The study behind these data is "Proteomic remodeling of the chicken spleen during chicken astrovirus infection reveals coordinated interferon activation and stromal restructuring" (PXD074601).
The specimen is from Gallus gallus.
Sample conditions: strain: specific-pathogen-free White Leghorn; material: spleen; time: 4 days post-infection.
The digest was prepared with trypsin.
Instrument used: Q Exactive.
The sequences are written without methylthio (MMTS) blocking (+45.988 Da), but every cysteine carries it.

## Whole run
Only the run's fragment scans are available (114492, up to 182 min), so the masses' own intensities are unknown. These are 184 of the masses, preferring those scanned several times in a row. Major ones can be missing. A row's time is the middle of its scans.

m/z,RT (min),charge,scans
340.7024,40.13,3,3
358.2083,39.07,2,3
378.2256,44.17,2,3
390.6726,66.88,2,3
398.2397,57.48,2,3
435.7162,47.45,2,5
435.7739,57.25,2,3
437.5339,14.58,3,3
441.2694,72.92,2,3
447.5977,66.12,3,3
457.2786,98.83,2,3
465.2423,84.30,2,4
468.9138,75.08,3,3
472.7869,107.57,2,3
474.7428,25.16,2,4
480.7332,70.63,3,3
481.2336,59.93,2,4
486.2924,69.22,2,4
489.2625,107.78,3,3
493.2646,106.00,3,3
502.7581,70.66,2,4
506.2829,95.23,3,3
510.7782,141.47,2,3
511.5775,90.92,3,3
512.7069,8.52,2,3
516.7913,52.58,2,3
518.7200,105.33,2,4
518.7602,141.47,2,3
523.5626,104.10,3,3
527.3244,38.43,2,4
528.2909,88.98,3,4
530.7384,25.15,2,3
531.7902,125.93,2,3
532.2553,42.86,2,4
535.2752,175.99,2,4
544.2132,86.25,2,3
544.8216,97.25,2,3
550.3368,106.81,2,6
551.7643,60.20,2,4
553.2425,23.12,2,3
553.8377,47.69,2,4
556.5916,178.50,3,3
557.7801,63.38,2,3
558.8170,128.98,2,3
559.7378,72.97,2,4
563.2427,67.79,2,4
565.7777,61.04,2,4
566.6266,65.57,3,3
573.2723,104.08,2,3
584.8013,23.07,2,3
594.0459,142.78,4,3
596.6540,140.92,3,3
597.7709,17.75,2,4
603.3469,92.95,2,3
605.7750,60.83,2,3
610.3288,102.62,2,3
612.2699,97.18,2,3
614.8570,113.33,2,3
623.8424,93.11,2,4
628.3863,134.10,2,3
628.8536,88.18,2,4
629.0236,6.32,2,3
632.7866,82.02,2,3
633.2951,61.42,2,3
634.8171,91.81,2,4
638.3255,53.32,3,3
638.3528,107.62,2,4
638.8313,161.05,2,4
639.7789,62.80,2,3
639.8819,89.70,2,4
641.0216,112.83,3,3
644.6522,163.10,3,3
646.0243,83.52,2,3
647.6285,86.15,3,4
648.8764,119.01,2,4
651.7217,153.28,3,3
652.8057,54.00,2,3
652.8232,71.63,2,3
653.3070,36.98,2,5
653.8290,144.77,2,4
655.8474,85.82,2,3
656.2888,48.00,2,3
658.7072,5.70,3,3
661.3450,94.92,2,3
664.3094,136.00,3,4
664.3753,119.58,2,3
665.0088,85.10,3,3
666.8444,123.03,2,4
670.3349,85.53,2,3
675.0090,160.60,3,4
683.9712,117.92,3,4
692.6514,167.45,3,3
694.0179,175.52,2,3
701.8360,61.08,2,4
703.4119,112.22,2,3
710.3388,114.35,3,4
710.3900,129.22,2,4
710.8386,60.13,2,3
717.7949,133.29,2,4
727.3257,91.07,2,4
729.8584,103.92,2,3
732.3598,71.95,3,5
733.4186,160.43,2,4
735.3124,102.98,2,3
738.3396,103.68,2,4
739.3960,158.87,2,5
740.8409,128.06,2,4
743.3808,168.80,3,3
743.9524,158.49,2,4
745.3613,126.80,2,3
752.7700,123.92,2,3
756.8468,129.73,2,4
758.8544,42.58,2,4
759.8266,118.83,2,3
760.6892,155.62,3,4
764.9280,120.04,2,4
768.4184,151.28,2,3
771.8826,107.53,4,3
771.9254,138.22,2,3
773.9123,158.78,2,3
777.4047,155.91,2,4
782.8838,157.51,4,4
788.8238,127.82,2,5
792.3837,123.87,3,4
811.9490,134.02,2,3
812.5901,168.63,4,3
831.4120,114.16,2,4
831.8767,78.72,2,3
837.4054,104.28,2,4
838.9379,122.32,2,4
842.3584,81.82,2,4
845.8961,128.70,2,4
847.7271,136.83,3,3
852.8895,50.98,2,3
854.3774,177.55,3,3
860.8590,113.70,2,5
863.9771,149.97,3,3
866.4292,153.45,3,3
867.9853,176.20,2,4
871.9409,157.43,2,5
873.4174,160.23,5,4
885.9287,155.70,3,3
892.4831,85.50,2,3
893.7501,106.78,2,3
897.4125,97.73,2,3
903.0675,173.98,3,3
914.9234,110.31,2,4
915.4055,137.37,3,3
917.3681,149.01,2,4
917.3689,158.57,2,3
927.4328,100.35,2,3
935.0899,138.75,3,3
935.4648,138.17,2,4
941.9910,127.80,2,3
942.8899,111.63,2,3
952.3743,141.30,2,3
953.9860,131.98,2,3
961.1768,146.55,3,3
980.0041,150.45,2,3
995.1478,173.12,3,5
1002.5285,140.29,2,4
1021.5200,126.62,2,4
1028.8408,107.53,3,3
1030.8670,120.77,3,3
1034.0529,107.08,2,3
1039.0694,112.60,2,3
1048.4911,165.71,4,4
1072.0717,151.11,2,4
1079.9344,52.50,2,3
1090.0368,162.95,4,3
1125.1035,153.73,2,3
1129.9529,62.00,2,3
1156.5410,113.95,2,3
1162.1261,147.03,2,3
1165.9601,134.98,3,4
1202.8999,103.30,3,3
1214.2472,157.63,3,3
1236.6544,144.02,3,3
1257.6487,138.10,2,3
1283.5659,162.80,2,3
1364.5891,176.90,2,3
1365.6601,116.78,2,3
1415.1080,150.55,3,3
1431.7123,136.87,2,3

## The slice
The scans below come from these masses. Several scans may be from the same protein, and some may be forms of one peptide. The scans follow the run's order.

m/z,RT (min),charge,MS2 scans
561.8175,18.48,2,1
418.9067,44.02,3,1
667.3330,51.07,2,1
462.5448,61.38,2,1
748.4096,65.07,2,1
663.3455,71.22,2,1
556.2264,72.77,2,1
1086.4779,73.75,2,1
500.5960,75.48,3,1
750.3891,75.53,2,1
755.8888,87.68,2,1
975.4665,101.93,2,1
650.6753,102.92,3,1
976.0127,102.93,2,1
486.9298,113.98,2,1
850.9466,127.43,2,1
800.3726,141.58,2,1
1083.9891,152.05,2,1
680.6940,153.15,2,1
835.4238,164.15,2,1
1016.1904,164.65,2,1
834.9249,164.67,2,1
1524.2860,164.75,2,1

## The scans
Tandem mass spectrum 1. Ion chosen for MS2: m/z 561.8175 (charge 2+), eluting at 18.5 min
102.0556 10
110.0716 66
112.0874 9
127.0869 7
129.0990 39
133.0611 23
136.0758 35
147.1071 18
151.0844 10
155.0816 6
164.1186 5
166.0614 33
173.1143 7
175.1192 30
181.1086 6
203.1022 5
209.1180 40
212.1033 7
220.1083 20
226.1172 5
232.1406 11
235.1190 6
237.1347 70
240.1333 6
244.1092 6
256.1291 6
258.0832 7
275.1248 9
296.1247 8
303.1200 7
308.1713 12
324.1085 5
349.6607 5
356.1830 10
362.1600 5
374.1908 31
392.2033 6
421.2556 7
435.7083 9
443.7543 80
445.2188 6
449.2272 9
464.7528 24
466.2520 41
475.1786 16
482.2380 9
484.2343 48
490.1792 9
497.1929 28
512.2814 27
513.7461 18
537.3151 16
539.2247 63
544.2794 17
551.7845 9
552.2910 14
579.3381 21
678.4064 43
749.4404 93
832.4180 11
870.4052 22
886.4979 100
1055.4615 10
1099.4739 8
First choice: VHHAVIPHGR
Probability correct: 99%
Alternatives: none close
Source protein: NADH dehydrogenase [ubiquinone] 1 alpha subcomplex subunit 9, mitochondrial (RCJMB04_31o2, Q5ZI00)
Ions assigned: 175.1192 [y1]; 232.1406 [y2]; 466.2520 [y4]; 579.3381 [y5]; 678.4064 [y6]; 749.4404 [y7]; 886.4979 [y8]; 443.7543 [y8(2+)]; 512.2814 [y9(2+)]; 237.1347 [b2]; 374.1908 [b3]; 449.2272 [y4-17]; 356.1830 [b3-18]; 235.1190 [int. PH]; 275.1248 [int. HH]; 308.1713 [int. HAV]; 421.2556 [int. HAVI]; 110.0716 [imm H]; 112.0874 [imm R-17]

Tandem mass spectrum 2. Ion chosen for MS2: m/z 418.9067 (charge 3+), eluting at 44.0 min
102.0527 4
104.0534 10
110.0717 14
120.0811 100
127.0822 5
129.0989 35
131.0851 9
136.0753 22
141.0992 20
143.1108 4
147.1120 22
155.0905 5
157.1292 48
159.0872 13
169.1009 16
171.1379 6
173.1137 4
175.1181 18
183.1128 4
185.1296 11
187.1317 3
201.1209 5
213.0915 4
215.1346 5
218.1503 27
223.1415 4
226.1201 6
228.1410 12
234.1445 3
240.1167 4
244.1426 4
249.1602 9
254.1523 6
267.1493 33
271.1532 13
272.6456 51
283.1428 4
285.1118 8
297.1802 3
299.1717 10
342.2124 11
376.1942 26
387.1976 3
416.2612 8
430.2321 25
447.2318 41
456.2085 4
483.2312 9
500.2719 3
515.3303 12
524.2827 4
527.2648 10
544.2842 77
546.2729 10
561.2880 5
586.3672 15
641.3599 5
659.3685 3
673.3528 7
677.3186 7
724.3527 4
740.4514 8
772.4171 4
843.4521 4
First choice: AIINAVKDPDAK
Probability correct: 90%
Alternatives: none close
Source protein: NADH dehydrogenase [ubiquinone] 1 alpha subcomplex subunit 9, mitochondrial (RCJMB04_31o2, Q5ZI00)
Ions assigned: 147.1120 [y1]; 218.1503 [y2]; 430.2321 [y4]; 673.3528 [y6]; 772.4171 [y7]; 843.4521 [y8]; 185.1296 [b2]; 201.1209 [y2-17]

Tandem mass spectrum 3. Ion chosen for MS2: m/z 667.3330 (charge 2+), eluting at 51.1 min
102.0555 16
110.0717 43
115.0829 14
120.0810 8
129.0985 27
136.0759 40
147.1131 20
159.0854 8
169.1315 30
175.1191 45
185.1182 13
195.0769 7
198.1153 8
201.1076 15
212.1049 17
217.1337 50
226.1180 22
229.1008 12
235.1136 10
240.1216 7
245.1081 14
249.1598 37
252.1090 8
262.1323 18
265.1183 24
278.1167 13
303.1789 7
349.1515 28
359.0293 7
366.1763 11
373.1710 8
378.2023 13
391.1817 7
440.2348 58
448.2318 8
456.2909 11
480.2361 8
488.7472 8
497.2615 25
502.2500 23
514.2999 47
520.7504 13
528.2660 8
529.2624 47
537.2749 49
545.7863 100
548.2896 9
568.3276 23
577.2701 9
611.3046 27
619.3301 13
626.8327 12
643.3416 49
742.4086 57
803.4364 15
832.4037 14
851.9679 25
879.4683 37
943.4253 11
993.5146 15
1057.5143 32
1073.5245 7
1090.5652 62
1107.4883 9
First choice: YIPQQEALEDK
Probability correct: 50%
Alternatives: none close
Source protein: FERM, ARHGEF and pleckstrin domain-containing protein 1 (FARP1, F1P065), if the peptide is right
Ions assigned: 147.1131 [y1]; 391.1817 [y3]; 832.4037 [y7]; 1057.5143 [y9]; 529.2624 [y9(2+)]; 373.1710 [y3-18]; 520.7504 [y9-17(2+)]; 249.1598 [a2]; 102.0555 [imm E]; 136.0759 [imm Y]

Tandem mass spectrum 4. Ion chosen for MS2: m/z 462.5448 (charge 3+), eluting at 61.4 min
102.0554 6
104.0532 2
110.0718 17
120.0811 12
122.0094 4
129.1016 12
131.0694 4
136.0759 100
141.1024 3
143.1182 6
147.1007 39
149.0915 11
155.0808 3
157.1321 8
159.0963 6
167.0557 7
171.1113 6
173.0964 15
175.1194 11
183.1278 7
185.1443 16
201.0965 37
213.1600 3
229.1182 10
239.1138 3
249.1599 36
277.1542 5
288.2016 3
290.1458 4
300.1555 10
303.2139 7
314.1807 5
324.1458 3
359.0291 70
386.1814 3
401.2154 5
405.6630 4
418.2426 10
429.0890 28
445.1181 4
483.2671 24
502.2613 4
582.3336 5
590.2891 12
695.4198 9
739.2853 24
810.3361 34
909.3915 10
First choice: YLAEVACGDDRK
Probability correct: 99%
Alternatives: none close
Source protein: 14-3-3 protein theta (YWHAQ, Q5ZMD1)
Ions assigned: 303.2139 [y2]; 418.2426 [y3]; 590.2891 [y5]; 739.2853 [y6]; 405.6630 [y7(2+)]; 909.3915 [y8]; 277.1542 [b2]; 129.1016 [y1-18]; 401.2154 [y3-17]; 249.1599 [a2]; 300.1555 [int. AEV]; 102.0554 [imm E]; 136.0759 [imm Y]

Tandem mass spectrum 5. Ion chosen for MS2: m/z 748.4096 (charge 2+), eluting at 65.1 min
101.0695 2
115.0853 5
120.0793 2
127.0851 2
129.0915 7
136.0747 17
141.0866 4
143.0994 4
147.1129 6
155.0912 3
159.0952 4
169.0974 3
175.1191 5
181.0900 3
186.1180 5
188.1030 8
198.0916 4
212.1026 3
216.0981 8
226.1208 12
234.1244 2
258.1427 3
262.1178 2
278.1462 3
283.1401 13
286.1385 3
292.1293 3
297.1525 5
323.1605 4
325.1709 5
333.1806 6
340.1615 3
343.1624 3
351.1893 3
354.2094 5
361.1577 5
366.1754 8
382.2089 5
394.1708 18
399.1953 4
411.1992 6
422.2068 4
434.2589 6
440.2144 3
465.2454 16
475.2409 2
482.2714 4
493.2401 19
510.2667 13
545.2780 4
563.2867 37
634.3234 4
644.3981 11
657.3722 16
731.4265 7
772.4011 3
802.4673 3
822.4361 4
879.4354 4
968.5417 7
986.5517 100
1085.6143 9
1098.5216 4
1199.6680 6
First choice: AGPANVPSASPITSVK
Probability correct: 99%
Alternatives: none close
Source protein: Dynein light intermediate chain (RCJMB04_1g23, Q5ZMQ4)
Ions assigned: 147.1129 [y1]; 434.2589 [y4]; 644.3981 [y6]; 731.4265 [y7]; 802.4673 [y8]; 986.5517 [y10]; 1085.6143 [y11]; 1199.6680 [y12]; 226.1208 [b3]; 297.1525 [b4]; 411.1992 [b5]; 510.2667 [b6]; 968.5417 [y10-18]; 394.1708 [b5-17]; 493.2401 [b6-17]; 101.0695 [a2]; 482.2714 [a6]; 169.0974 [int. PA]; 283.1401 [int. PAN]; 340.1615 [int. GPAN]; 343.1624 [int. PSAS]; 382.2089 [int. PANV]; 440.2144 [int. PSASP]

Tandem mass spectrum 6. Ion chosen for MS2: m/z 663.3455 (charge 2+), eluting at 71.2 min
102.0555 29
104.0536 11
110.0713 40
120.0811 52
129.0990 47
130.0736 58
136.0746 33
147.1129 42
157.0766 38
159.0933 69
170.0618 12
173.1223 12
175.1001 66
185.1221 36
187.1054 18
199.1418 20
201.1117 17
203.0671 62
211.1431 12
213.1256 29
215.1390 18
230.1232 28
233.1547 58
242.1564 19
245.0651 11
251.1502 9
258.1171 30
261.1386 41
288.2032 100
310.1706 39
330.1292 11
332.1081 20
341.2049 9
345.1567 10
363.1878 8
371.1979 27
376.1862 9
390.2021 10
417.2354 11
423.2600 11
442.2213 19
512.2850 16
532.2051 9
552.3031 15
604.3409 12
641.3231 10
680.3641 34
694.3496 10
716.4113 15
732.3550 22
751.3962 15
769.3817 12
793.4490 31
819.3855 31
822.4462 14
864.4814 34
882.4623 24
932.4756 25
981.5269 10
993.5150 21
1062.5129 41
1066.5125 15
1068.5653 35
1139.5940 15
First choice: WASVLQEHIDK
Probability correct: 99%
Alternatives: none close
Source protein: Dynein light intermediate chain (RCJMB04_1g23, Q5ZMQ4)
Ions assigned: 147.1129 [y1]; 512.2850 [y4]; 641.3231 [y5]; 769.3817 [y6]; 882.4623 [y7]; 981.5269 [y8]; 1068.5653 [y9]; 1139.5940 [y10]; 345.1567 [b3]; 376.1862 [y6-18(2+)]; 102.0555 [imm E]; 110.0713 [imm H]; 159.0933 [imm W]

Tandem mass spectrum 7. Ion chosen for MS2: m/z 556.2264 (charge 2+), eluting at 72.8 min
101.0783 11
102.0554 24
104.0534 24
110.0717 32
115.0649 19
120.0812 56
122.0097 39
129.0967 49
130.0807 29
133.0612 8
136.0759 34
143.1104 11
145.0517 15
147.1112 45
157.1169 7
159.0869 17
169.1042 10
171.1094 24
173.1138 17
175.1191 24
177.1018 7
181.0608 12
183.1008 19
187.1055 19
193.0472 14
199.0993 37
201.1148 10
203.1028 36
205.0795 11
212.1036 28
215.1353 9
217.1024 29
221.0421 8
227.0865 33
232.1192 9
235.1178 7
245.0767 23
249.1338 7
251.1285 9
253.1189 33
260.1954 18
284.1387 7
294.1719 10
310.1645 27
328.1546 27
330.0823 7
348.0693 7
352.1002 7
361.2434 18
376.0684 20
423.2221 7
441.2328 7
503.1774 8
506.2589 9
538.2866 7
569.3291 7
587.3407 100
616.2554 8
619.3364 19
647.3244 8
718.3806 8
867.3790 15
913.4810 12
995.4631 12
First choice: EDCMPETLK
Probability correct: 99%
Alternatives: none close
Source protein: FERM, ARHGEF and pleckstrin domain-containing protein 1 (FARP1, F1P065)
Ions assigned: 147.1112 [y1]; 260.1954 [y2]; 361.2434 [y3]; 587.3407 [y5]; 294.1719 [y5(2+)]; 718.3806 [y6]; 867.3790 [y7]; 245.0767 [b2]; 569.3291 [y5-18]; 376.0684 [b3-18]; 102.0554 [a1]; 441.2328 [int. PETL]; 104.0534 [imm M]

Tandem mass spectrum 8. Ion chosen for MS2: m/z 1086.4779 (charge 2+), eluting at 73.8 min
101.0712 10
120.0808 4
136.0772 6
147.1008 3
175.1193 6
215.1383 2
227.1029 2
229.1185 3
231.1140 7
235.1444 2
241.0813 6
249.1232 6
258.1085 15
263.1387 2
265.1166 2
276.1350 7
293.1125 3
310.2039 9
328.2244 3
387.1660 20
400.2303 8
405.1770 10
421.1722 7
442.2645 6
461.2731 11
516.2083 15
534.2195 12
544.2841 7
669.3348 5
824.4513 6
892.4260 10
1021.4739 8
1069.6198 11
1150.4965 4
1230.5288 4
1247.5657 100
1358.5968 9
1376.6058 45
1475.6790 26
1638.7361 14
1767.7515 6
First choice: EFQEYVEPEEGYQGSPQR
Probability correct: 95%
Alternatives: none close
Source protein: Dynein light intermediate chain (RCJMB04_1g23, Q5ZMQ4)
Ions assigned: 175.1193 [y1]; 400.2303 [y3]; 544.2841 [y5]; 892.4260 [y8]; 1021.4739 [y9]; 1247.5657 [y11]; 1376.6058 [y12]; 1475.6790 [y13]; 1638.7361 [y14]; 405.1770 [b3]; 534.2195 [b4]; 1230.5288 [y11-17]; 1358.5968 [y12-18]; 387.1660 [b3-18]; 516.2083 [b4-18]; 249.1232 [a2]; 227.1029 [int. EP]; 229.1185 [int. VE]; 235.1444 [int. YV-28]; 258.1085 [int. QE]; 263.1387 [int. YV]; 265.1166 [int. EY-28]; 276.1350 [int. FQ]; 293.1125 [int. EY]; 421.1722 [int. QEY]; 101.0712 [imm Q]; 120.0808 [imm F]; 136.0772 [imm Y]

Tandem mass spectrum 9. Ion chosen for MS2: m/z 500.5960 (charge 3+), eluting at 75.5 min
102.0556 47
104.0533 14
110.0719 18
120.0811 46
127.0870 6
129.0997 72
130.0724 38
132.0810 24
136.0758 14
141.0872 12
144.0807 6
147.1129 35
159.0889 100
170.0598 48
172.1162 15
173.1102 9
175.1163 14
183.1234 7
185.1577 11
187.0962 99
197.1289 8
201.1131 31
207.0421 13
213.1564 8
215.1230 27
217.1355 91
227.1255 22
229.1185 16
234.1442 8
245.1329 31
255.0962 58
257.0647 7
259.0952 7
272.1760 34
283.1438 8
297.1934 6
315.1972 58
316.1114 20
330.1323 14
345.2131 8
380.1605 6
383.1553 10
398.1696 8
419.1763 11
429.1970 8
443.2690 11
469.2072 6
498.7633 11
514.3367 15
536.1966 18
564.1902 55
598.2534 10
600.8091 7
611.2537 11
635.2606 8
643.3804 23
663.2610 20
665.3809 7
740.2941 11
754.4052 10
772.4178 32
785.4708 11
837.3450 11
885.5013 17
First choice: WLDAELEEAKPAK
Probability correct: 99%
Alternatives: none close
Source protein: NADH dehydrogenase [ubiquinone] 1 alpha subcomplex subunit 9, mitochondrial (RCJMB04_31o2, Q5ZI00)
Ions assigned: 147.1129 [y1]; 315.1972 [y3]; 514.3367 [y5]; 643.3804 [y6]; 772.4178 [y7]; 885.5013 [y8]; 600.8091 [y11(2+)]; 297.1934 [y3-18]; 754.4052 [y7-18]; 498.7633 [y9-18(2+)]; 272.1760 [a2]; 316.1114 [int. DAE]; 330.1323 [int. EEA]; 429.1970 [int. LDAE]; 102.0556 [imm E]; 159.0889 [imm W]
Likely co-fragmented peptide: CREEVPELDCSK, charge 3, m/z 500.54; its peaks: 234.1442 [y2]; 564.1902 [b4]; 611.2537 [y5]; 663.2610 [b5]; 740.2941 [y6]; 837.3450 [y7]

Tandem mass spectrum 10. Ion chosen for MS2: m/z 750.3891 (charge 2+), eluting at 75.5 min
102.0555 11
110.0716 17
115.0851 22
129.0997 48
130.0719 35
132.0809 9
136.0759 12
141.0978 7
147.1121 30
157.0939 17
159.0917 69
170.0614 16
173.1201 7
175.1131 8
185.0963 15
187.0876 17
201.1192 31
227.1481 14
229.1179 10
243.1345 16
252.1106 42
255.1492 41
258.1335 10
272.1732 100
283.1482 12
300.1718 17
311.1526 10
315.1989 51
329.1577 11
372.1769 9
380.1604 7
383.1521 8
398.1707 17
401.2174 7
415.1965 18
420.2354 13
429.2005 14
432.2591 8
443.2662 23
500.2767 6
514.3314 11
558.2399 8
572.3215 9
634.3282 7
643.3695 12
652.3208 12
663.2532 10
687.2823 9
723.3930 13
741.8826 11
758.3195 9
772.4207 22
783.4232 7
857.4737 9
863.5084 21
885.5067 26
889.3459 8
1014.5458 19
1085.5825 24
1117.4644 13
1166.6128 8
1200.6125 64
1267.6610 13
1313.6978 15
The same neutral mass as scan 9, in a different charge state and at about the same time. Recurring here: that scan's y1, y3, y5, y6, y7 and y8.
First choice: WLDAELEEAKPAK
Probability correct: 99%
Alternatives: none close
Source protein: NADH dehydrogenase [ubiquinone] 1 alpha subcomplex subunit 9, mitochondrial (RCJMB04_31o2, Q5ZI00)
Ions assigned: 147.1121 [y1]; 315.1989 [y3]; 514.3314 [y5]; 643.3695 [y6]; 772.4207 [y7]; 885.5067 [y8]; 1014.5458 [y9]; 1085.5825 [y10]; 1200.6125 [y11]; 1313.6978 [y12]; 300.1718 [b2]; 415.1965 [b3]; 272.1732 [a2]; 741.8826 [parent-17(2+)]; 229.1179 [int. LD]; 243.1345 [int. EL]; 372.1769 [int. ELE]; 429.2005 [int. LDAE]; 102.0555 [imm E]; 159.0917 [imm W]

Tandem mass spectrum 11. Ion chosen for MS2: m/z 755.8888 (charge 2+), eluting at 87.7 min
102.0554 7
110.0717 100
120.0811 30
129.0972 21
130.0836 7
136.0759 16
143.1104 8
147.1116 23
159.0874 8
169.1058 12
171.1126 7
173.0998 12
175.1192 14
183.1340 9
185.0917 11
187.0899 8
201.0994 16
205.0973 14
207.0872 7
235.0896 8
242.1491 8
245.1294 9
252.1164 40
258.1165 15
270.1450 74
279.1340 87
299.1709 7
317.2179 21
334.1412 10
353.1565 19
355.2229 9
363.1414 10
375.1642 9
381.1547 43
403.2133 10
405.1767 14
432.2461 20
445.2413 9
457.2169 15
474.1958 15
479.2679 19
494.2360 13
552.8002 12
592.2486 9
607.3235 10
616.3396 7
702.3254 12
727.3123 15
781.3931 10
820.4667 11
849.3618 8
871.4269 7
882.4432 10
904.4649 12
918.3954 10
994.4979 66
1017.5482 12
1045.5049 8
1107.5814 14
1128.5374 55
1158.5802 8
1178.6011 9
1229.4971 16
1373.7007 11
First choice: HNEILTELEN(deam)GIK
Probability correct: 99%
Alternatives: none close
Source protein: FERM, ARHGEF and pleckstrin domain-containing protein 1 (FARP1, F1P065)
Ions assigned: 147.1116 [y1]; 317.2179 [y3]; 432.2461 [y4]; 904.4649 [y8]; 1017.5482 [y9]; 1373.7007 [y12]; 381.1547 [b3]; 494.2360 [b4]; 607.3235 [b5]; 363.1414 [b3-18]; 353.1565 [a3]; 102.0554 [imm E]; 110.0717 [imm H]

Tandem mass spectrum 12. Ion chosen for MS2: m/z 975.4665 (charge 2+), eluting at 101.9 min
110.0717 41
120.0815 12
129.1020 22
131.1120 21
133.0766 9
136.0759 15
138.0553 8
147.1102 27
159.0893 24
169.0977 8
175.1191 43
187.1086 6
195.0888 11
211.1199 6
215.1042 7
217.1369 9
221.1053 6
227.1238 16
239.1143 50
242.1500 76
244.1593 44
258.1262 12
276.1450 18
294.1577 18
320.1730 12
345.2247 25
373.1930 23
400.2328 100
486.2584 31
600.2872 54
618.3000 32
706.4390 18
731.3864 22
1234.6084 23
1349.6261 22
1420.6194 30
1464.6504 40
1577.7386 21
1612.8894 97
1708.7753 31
First choice: IQMLDDTQETFEVPQR
Probability correct: 90%
Alternatives: none close
Source protein: FERM, ARHGEF and pleckstrin domain-containing protein 1 (FARP1, F1P065)
Ions assigned: 175.1191 [y1]; 400.2328 [y3]; 1234.6084 [y10]; 1349.6261 [y11]; 1464.6504 [y12]; 1577.7386 [y13]; 1708.7753 [y14]; 242.1500 [b2]; 373.1930 [b3]; 120.0815 [imm F]

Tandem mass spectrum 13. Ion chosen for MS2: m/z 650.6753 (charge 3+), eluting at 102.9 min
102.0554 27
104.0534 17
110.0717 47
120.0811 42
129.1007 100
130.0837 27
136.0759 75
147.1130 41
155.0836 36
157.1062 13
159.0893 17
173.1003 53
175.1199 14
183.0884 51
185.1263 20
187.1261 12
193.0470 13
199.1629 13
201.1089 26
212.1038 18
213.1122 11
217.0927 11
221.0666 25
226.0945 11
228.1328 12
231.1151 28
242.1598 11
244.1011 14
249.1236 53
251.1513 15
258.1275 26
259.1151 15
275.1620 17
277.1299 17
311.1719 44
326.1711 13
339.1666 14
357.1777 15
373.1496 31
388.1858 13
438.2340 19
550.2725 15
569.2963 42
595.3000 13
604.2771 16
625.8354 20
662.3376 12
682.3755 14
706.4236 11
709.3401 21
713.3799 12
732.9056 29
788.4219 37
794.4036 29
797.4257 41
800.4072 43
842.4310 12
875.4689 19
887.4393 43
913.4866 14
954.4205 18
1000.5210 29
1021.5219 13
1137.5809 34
First choice: EAGVETLIHISHLNASMK
Probability correct: 99%
Alternatives: none close
Source protein: NADH dehydrogenase [ubiquinone] 1 alpha subcomplex subunit 9, mitochondrial (RCJMB04_31o2, Q5ZI00)
Ions assigned: 147.1130 [y1]; 550.2725 [y5]; 800.4072 [y7]; 887.4393 [y8]; 1000.5210 [y9]; 1137.5809 [y10]; 569.2963 [y10(2+)]; 625.8354 [y11(2+)]; 682.3755 [y12(2+)]; 732.9056 [y13(2+)]; 797.4257 [y14(2+)]; 875.4689 [y16(2+)]; 357.1777 [b4]; 129.1007 [y1-18]; 130.0837 [y1-17]; 788.4219 [y14-18(2+)]; 339.1666 [b4-18]; 102.0554 [a1]; 228.1328 [int. AGV]; 104.0534 [imm M]; 110.0717 [imm H]

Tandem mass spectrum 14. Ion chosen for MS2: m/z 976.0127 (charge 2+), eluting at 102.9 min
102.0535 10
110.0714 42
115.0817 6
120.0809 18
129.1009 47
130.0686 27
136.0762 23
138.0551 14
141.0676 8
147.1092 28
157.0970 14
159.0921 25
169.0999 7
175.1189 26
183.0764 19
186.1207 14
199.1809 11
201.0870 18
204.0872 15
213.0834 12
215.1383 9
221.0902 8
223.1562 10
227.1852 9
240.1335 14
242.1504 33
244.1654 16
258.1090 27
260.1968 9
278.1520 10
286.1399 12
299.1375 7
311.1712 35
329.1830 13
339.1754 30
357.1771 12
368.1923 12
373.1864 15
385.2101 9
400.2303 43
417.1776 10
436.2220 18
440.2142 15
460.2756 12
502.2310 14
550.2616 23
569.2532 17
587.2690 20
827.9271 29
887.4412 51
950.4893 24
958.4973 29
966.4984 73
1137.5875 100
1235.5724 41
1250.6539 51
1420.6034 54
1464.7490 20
First choice: EAGVETLIHISHLNASMK at M+1
Probability correct: 98%
Alternatives: none close
Source protein: NADH dehydrogenase [ubiquinone] 1 alpha subcomplex subunit 9, mitochondrial (RCJMB04_31o2, Q5ZI00)
Ions assigned: 278.1520 [y2]; 436.2220 [y4]; 550.2616 [y5]; 887.4412 [y8]; 1137.5875 [y10]; 1250.6539 [y11]; 201.0870 [b2]; 258.1090 [b3]; 357.1771 [b4]; 587.2690 [b6]; 950.4893 [b9]; 129.1009 [y1-18]; 183.0764 [b2-18]; 569.2532 [b6-18]; 827.9271 [b16-18(2+)]; 102.0535 [a1]; 329.1830 [a4]; 966.4984 [parent-18(2+)]; 157.0970 [int. GV]; 215.1383 [int. TL]; 286.1399 [int. GVE]; 110.0714 [imm H]

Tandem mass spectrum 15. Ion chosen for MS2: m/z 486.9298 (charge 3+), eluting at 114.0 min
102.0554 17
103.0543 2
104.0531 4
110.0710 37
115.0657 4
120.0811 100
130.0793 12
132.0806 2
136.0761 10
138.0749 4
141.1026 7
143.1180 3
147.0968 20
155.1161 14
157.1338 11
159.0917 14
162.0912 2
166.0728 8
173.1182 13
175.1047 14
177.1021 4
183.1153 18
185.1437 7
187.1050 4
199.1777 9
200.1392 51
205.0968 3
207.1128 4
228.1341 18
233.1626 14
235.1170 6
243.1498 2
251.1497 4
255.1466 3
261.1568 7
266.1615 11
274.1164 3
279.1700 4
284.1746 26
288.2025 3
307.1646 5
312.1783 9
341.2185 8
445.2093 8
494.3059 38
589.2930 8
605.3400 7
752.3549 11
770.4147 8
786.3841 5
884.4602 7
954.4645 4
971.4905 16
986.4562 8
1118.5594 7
First choice: NLIFSNFEPLHK
Probability correct: 99%
Alternatives: none close
Source protein: FERM, ARHGEF and pleckstrin domain-containing protein 1 (FARP1, F1P065)
Ions assigned: 284.1746 [y2]; 494.3059 [y4]; 312.1783 [y5(2+)]; 770.4147 [y6]; 884.4602 [y7]; 971.4905 [y8]; 1118.5594 [y9]; 228.1341 [b2]; 341.2185 [b3]; 266.1615 [y2-18]; 605.3400 [y5-18]; 954.4645 [y8-17]; 200.1392 [a2]; 233.1626 [int. IF-28]; 251.1497 [int. LH]; 261.1568 [int. IF]; 102.0554 [imm E]; 110.0710 [imm H]; 120.0811 [imm F]

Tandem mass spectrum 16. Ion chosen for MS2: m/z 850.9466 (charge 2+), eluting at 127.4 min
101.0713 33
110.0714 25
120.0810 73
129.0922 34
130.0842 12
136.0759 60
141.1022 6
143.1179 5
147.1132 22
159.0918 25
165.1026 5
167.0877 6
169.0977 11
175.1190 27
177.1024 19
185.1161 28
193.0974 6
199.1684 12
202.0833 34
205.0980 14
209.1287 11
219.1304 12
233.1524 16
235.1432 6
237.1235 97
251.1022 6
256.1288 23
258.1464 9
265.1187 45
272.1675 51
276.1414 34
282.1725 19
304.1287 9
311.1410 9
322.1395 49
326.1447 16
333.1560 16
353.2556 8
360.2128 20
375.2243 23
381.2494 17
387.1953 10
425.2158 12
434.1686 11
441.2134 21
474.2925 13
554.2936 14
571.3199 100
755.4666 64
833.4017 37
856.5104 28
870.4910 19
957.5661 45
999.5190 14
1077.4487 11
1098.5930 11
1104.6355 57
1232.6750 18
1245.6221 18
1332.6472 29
First choice: TYGFQFTTPALVVEK
Probability correct: 99%
Alternatives: none close
Source protein: Dynein light intermediate chain (RCJMB04_1g23, Q5ZMQ4)
Ions assigned: 147.1132 [y1]; 375.2243 [y3]; 474.2925 [y4]; 755.4666 [y7]; 856.5104 [y8]; 957.5661 [y9]; 1104.6355 [y10]; 265.1187 [b2]; 322.1395 [b3]; 130.0842 [y1-17]; 258.1464 [y2-18]; 304.1287 [b3-18]; 237.1235 [a2]; 141.1022 [int. PA-28]; 169.0977 [int. PA]; 177.1024 [int. GF-28]; 205.0980 [int. GF]; 333.1560 [int. GFQ]; 381.2494 [int. PALV]; 101.0713 [imm Q]; 120.0810 [imm F]; 136.0759 [imm Y]

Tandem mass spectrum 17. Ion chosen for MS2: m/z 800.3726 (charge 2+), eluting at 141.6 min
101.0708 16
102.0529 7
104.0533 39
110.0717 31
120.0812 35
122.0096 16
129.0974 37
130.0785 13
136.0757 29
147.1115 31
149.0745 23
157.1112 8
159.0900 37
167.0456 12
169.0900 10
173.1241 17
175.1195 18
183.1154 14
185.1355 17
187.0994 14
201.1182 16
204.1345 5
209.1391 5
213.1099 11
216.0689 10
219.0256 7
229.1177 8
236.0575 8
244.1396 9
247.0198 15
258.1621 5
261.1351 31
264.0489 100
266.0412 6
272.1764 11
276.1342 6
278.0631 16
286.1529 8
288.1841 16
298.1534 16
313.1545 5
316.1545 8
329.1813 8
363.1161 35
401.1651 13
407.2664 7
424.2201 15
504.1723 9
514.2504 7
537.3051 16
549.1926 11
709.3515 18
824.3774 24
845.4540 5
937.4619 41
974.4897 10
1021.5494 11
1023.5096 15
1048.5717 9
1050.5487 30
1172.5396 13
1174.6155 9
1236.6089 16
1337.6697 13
First choice: CNVWILDGDLYNK at M+1
Probability correct: 99%
Alternatives: none close
Source protein: Dynein light intermediate chain (RCJMB04_1g23, Q5ZMQ4)
Ions assigned: 147.1115 [y1]; 424.2201 [y3]; 537.3051 [y4]; 709.3515 [y6]; 824.3774 [y7]; 937.4619 [y8]; 1050.5487 [y9]; 1236.6089 [y10]; 264.0489 [b2]; 363.1161 [b3]; 549.1926 [b4]; 247.0198 [b2-17]; 122.0096 [a1]; 229.1177 [int. LD]; 258.1621 [int. VW-28]; 286.1529 [int. VW]; 401.1651 [int. LDGD]; 136.0757 [imm Y]; 159.0900 [imm W]

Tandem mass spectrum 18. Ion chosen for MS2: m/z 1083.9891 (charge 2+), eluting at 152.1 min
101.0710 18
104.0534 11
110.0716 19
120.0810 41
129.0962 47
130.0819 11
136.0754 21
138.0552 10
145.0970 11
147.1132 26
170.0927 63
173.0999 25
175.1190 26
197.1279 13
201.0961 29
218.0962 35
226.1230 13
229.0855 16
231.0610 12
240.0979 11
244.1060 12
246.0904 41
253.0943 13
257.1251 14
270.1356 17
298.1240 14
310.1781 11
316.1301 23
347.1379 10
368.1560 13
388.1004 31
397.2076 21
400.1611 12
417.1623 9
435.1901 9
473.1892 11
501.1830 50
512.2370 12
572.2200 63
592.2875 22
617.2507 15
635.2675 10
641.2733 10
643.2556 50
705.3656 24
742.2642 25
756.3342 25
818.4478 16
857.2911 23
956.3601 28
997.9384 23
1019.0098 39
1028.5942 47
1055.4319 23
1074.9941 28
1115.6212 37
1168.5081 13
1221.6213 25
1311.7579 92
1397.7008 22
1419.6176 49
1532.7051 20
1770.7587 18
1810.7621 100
First choice: TAFDEAIAELDTLNEDSYK and a sodium ion in place of a proton (+21.982 Da), position not fixed by the fragments
Probability correct: 90%
Alternatives: none close
Source protein: 14-3-3 protein theta (YWHAQ, Q5ZMD1)
Ions assigned: 147.1132 [y1]; 310.1781 [y2]; 397.2076 [y3]; 512.2370 [y4]; 641.2733 [y5]; 1419.6176 [y12]; 1532.7051 [y13]; 997.9384 [y17(2+)]; 435.1901 [b4]; 635.2675 [b6]; 1770.7587 [b16]; 617.2507 [b6-18]; 145.0970 [a2]; 1074.9941 [parent-18(2+)]; 120.0810 [imm F]; 136.0754 [imm Y]

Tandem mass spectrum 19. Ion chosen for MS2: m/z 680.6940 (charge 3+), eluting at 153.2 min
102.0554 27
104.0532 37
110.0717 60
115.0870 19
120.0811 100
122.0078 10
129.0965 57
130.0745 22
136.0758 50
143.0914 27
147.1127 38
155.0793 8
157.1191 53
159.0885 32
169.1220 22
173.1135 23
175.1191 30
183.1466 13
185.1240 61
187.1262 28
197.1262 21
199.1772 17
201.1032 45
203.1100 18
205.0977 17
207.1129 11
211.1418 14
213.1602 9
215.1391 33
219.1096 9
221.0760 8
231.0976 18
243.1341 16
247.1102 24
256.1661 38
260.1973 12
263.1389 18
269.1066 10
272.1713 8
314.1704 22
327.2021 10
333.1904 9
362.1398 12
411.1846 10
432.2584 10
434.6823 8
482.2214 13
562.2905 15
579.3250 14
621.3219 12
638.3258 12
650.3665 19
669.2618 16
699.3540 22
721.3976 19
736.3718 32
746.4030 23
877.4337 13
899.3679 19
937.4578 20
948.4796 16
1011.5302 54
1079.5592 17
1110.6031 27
First choice: AALAEITEMVAQLHGNMIK
Probability correct: 99%
Alternatives: none close
Source protein: a variant or close relative of FERM, ARHGEF and pleckstrin domain-containing protein 1 (FARP1, F1P065)
Ions assigned: 147.1127 [y1]; 260.1973 [y2]; 562.2905 [y5]; 699.3540 [y6]; 1011.5302 [y9]; 1110.6031 [y10]; 621.3219 [y11(2+)]; 736.3718 [y13(2+)]; 256.1661 [b3]; 327.2021 [b4]; 115.0870 [a2]; 314.1704 [int. LAE]; 362.1398 [int. TEM]; 102.0554 [imm E]; 104.0532 [imm M]; 110.0717 [imm H]

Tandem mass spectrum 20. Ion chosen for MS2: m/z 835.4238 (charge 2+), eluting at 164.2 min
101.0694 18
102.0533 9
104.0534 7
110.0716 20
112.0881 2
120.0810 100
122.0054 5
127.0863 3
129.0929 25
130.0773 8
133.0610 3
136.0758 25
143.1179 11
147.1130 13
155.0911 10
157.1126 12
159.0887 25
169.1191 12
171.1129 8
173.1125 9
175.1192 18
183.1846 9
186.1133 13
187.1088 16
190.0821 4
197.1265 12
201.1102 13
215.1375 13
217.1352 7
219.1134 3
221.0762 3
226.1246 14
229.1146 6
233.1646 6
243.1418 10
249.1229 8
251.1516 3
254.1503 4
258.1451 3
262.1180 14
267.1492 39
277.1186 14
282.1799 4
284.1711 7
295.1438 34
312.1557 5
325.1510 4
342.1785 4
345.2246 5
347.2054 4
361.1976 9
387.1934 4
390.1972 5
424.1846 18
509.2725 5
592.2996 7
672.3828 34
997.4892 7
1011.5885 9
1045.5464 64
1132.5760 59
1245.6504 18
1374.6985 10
First choice: FFEISPFEPWLTR at M+1
Probability correct: 99%
Alternatives: none close
Source protein: NADH dehydrogenase [ubiquinone] 1 alpha subcomplex subunit 9, mitochondrial (RCJMB04_31o2, Q5ZI00)
Ions assigned: 175.1192 [y1]; 672.3828 [y5]; 1045.5464 [y8]; 1132.5760 [y9]; 1245.6504 [y10]; 1374.6985 [y11]; 295.1438 [b2]; 424.1846 [b3]; 267.1492 [a2]; 197.1265 [int. LT-18]; 215.1375 [int. LT]; 249.1229 [int. FE-28]; 277.1186 [int. FE]; 102.0533 [imm E]; 112.0881 [imm R-17]; 120.0810 [imm F]

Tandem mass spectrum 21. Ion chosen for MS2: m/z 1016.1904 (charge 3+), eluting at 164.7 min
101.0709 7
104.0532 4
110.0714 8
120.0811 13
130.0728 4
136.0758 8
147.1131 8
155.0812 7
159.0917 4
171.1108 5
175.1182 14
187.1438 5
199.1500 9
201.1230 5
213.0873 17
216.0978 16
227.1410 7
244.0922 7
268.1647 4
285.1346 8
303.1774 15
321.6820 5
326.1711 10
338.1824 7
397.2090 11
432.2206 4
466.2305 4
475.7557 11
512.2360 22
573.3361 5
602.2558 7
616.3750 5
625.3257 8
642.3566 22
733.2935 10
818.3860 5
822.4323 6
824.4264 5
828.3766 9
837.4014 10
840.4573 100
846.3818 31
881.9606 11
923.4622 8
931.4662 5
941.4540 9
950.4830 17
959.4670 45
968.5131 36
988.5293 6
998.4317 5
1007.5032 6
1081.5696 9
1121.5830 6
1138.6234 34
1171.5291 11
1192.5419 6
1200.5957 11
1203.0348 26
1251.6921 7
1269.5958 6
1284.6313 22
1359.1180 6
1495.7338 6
First choice: FHTTDMILPDLPGLEDLGIQPTPLEQR
Probability correct: 99%
Alternatives: none close
Source protein: NADH dehydrogenase [ubiquinone] 1 alpha subcomplex subunit 9, mitochondrial (RCJMB04_31o2, Q5ZI00)
Ions assigned: 175.1182 [y1]; 303.1774 [y2]; 432.2206 [y3]; 642.3566 [y5]; 321.6820 [y5(2+)]; 840.4573 [y7]; 968.5131 [y8]; 1138.6234 [y10]; 1251.6921 [y11]; 881.9606 [y16(2+)]; 285.1346 [b2]; 602.2558 [b5]; 733.2935 [b6]; 846.3818 [b7]; 959.4670 [b8]; 1284.6313 [b11]; 625.3257 [y5-17]; 475.7557 [y8-18(2+)]; 1121.5830 [y10-17]; 828.3766 [b7-18]; 941.4540 [b8-18]; 818.3860 [a7]; 931.4662 [a8]; 155.0812 [int. PG]; 171.1108 [int. GL]; 213.0873 [int. PD]; 268.1647 [int. LPG]; 326.1711 [int. LPD]; 397.2090 [int. PGLE]; 512.2360 [int. PGLED]; 101.0709 [imm Q]; 104.0532 [imm M]; 110.0714 [imm H]; 120.0811 [imm F]

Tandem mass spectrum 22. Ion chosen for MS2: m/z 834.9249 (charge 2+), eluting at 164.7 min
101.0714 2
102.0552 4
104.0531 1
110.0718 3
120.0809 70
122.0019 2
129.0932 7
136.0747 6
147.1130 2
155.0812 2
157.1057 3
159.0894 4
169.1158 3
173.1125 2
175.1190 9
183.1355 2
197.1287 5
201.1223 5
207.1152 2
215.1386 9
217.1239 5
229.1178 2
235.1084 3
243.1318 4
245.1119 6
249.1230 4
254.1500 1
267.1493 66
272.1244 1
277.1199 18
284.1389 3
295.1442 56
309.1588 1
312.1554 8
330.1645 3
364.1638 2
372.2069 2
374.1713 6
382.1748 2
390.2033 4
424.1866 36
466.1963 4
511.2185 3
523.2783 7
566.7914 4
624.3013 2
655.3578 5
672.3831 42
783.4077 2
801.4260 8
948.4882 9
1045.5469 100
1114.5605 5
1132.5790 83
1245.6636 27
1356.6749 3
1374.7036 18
First choice: FFEISPFEPWLTR
Probability correct: 99%
Alternatives: none close
Source protein: NADH dehydrogenase [ubiquinone] 1 alpha subcomplex subunit 9, mitochondrial (RCJMB04_31o2, Q5ZI00)
Ions assigned: 175.1190 [y1]; 672.3831 [y5]; 801.4260 [y6]; 948.4882 [y7]; 1045.5469 [y8]; 523.2783 [y8(2+)]; 1132.5790 [y9]; 566.7914 [y9(2+)]; 1245.6636 [y10]; 1374.7036 [y11]; 295.1442 [b2]; 424.1866 [b3]; 624.3013 [b5]; 655.3578 [y5-17]; 783.4077 [y6-18]; 1114.5605 [y9-18]; 267.1493 [a2]; 197.1287 [int. LT-18]; 201.1223 [int. IS]; 215.1386 [int. LT]; 243.1318 [int. EI]; 249.1230 [int. FE-28]; 277.1199 [int. FE]; 284.1389 [int. PW]; 312.1554 [int. EIS-18]; 330.1645 [int. EIS]; 374.1713 [int. PFE]; 390.2033 [int. FEI]; 102.0552 [imm E]; 120.0809 [imm F]; 159.0894 [imm W]

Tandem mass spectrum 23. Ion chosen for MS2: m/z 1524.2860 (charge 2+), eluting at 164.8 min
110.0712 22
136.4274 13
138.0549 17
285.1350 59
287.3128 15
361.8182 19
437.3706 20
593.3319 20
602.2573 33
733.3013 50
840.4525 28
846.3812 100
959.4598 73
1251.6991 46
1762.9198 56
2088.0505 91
First choice: FHTTDMILPDLPGLEDLGIQPTPLEQR at M+1
Probability correct: 90%
Alternatives: none close
Source protein: NADH dehydrogenase [ubiquinone] 1 alpha subcomplex subunit 9, mitochondrial (RCJMB04_31o2, Q5ZI00)
Ions assigned: 840.4525 [y7]; 1251.6991 [y11]; 1762.9198 [y16]; 285.1350 [b2]; 602.2573 [b5]; 733.3013 [b6]; 846.3812 [b7]; 959.4598 [b8]; 593.3319 [int. PDLPGL]; 110.0712 [imm H]

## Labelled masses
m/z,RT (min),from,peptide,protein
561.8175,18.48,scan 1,VHHAVIPHGR,"NADH dehydrogenase [ubiquinone] 1 alpha subcomplex subunit 9, mitochondrial (Q5ZI00)"
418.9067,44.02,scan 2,AIINAVKDPDAK,"NADH dehydrogenase [ubiquinone] 1 alpha subcomplex subunit 9, mitochondrial (Q5ZI00)"
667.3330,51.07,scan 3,YIPQQEALEDK (uncertain),"FARP1, if the peptide is right"
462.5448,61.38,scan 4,YLAEVACGDDRK,YWHAQ
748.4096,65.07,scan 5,AGPANVPSASPITSVK,Dynein light intermediate chain (Q5ZMQ4)
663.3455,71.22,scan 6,WASVLQEHIDK,Dynein light intermediate chain (Q5ZMQ4)
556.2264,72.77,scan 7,EDCMPETLK,FARP1
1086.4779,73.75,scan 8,EFQEYVEPEEGYQGSPQR,Dynein light intermediate chain (Q5ZMQ4)
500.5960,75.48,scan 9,WLDAELEEAKPAK,"NADH dehydrogenase [ubiquinone] 1 alpha subcomplex subunit 9, mitochondrial (Q5ZI00)"
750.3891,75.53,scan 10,WLDAELEEAKPAK,"NADH dehydrogenase [ubiquinone] 1 alpha subcomplex subunit 9, mitochondrial (Q5ZI00)"
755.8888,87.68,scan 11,HNEILTELEN(deam)GIK,FARP1
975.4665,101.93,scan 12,IQMLDDTQETFEVPQR,FARP1
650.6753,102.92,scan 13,EAGVETLIHISHLNASMK,"NADH dehydrogenase [ubiquinone] 1 alpha subcomplex subunit 9, mitochondrial (Q5ZI00)"
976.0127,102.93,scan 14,EAGVETLIHISHLNASMK at M+1,"NADH dehydrogenase [ubiquinone] 1 alpha subcomplex subunit 9, mitochondrial (Q5ZI00)"
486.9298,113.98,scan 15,NLIFSNFEPLHK,FARP1
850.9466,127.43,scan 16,TYGFQFTTPALVVEK,Dynein light intermediate chain (Q5ZMQ4)
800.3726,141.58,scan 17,CNVWILDGDLYNK at M+1,Dynein light intermediate chain (Q5ZMQ4)
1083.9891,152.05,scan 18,"TAFDEAIAELDTLNEDSYK plus a sodium ion in place of a proton (+21.982 Da), site not determined",YWHAQ
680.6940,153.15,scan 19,AALAEITEMVAQLHGNMIK,a variant or close relative of FARP1
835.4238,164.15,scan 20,FFEISPFEPWLTR at M+1,"NADH dehydrogenase [ubiquinone] 1 alpha subcomplex subunit 9, mitochondrial (Q5ZI00)"
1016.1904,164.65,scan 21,FHTTDMILPDLPGLEDLGIQPTPLEQR,"NADH dehydrogenase [ubiquinone] 1 alpha subcomplex subunit 9, mitochondrial (Q5ZI00)"
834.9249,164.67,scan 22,FFEISPFEPWLTR,"NADH dehydrogenase [ubiquinone] 1 alpha subcomplex subunit 9, mitochondrial (Q5ZI00)"
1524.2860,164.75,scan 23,FHTTDMILPDLPGLEDLGIQPTPLEQR at M+1,"NADH dehydrogenase [ubiquinone] 1 alpha subcomplex subunit 9, mitochondrial (Q5ZI00)"

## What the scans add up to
- Scans 1, 2, 9, 10, 13, 14, 20, 21, 22 and 23: 6 peptides of NADH dehydrogenase [ubiquinone] 1 alpha subcomplex subunit 9, mitochondrial (RCJMB04_31o2, Q5ZI00). These scans cover residues 37-46, 159-176, 249-260, 305-317, 323-349 and 362-374 of its 378 residues.
- Scans 4 and 18: 2 peptides of 14-3-3 protein theta (YWHAQ, Q5ZMD1). These scans cover residues 128-139 and 194-212 of its 245 residues.
- Scans 5, 6, 8, 16 and 17: 5 peptides of Dynein light intermediate chain (RCJMB04_1g23, Q5ZMQ4). These scans cover residues 100-112, 148-158, 176-193, 286-300 and 393-408 of its 488 residues.
- Scans 7, 11, 12, 15 and 19: 5 peptides of FERM, ARHGEF and pleckstrin domain-containing protein 1 (FARP1, F1P065) or of its close relatives. Scan 3 may belong here too.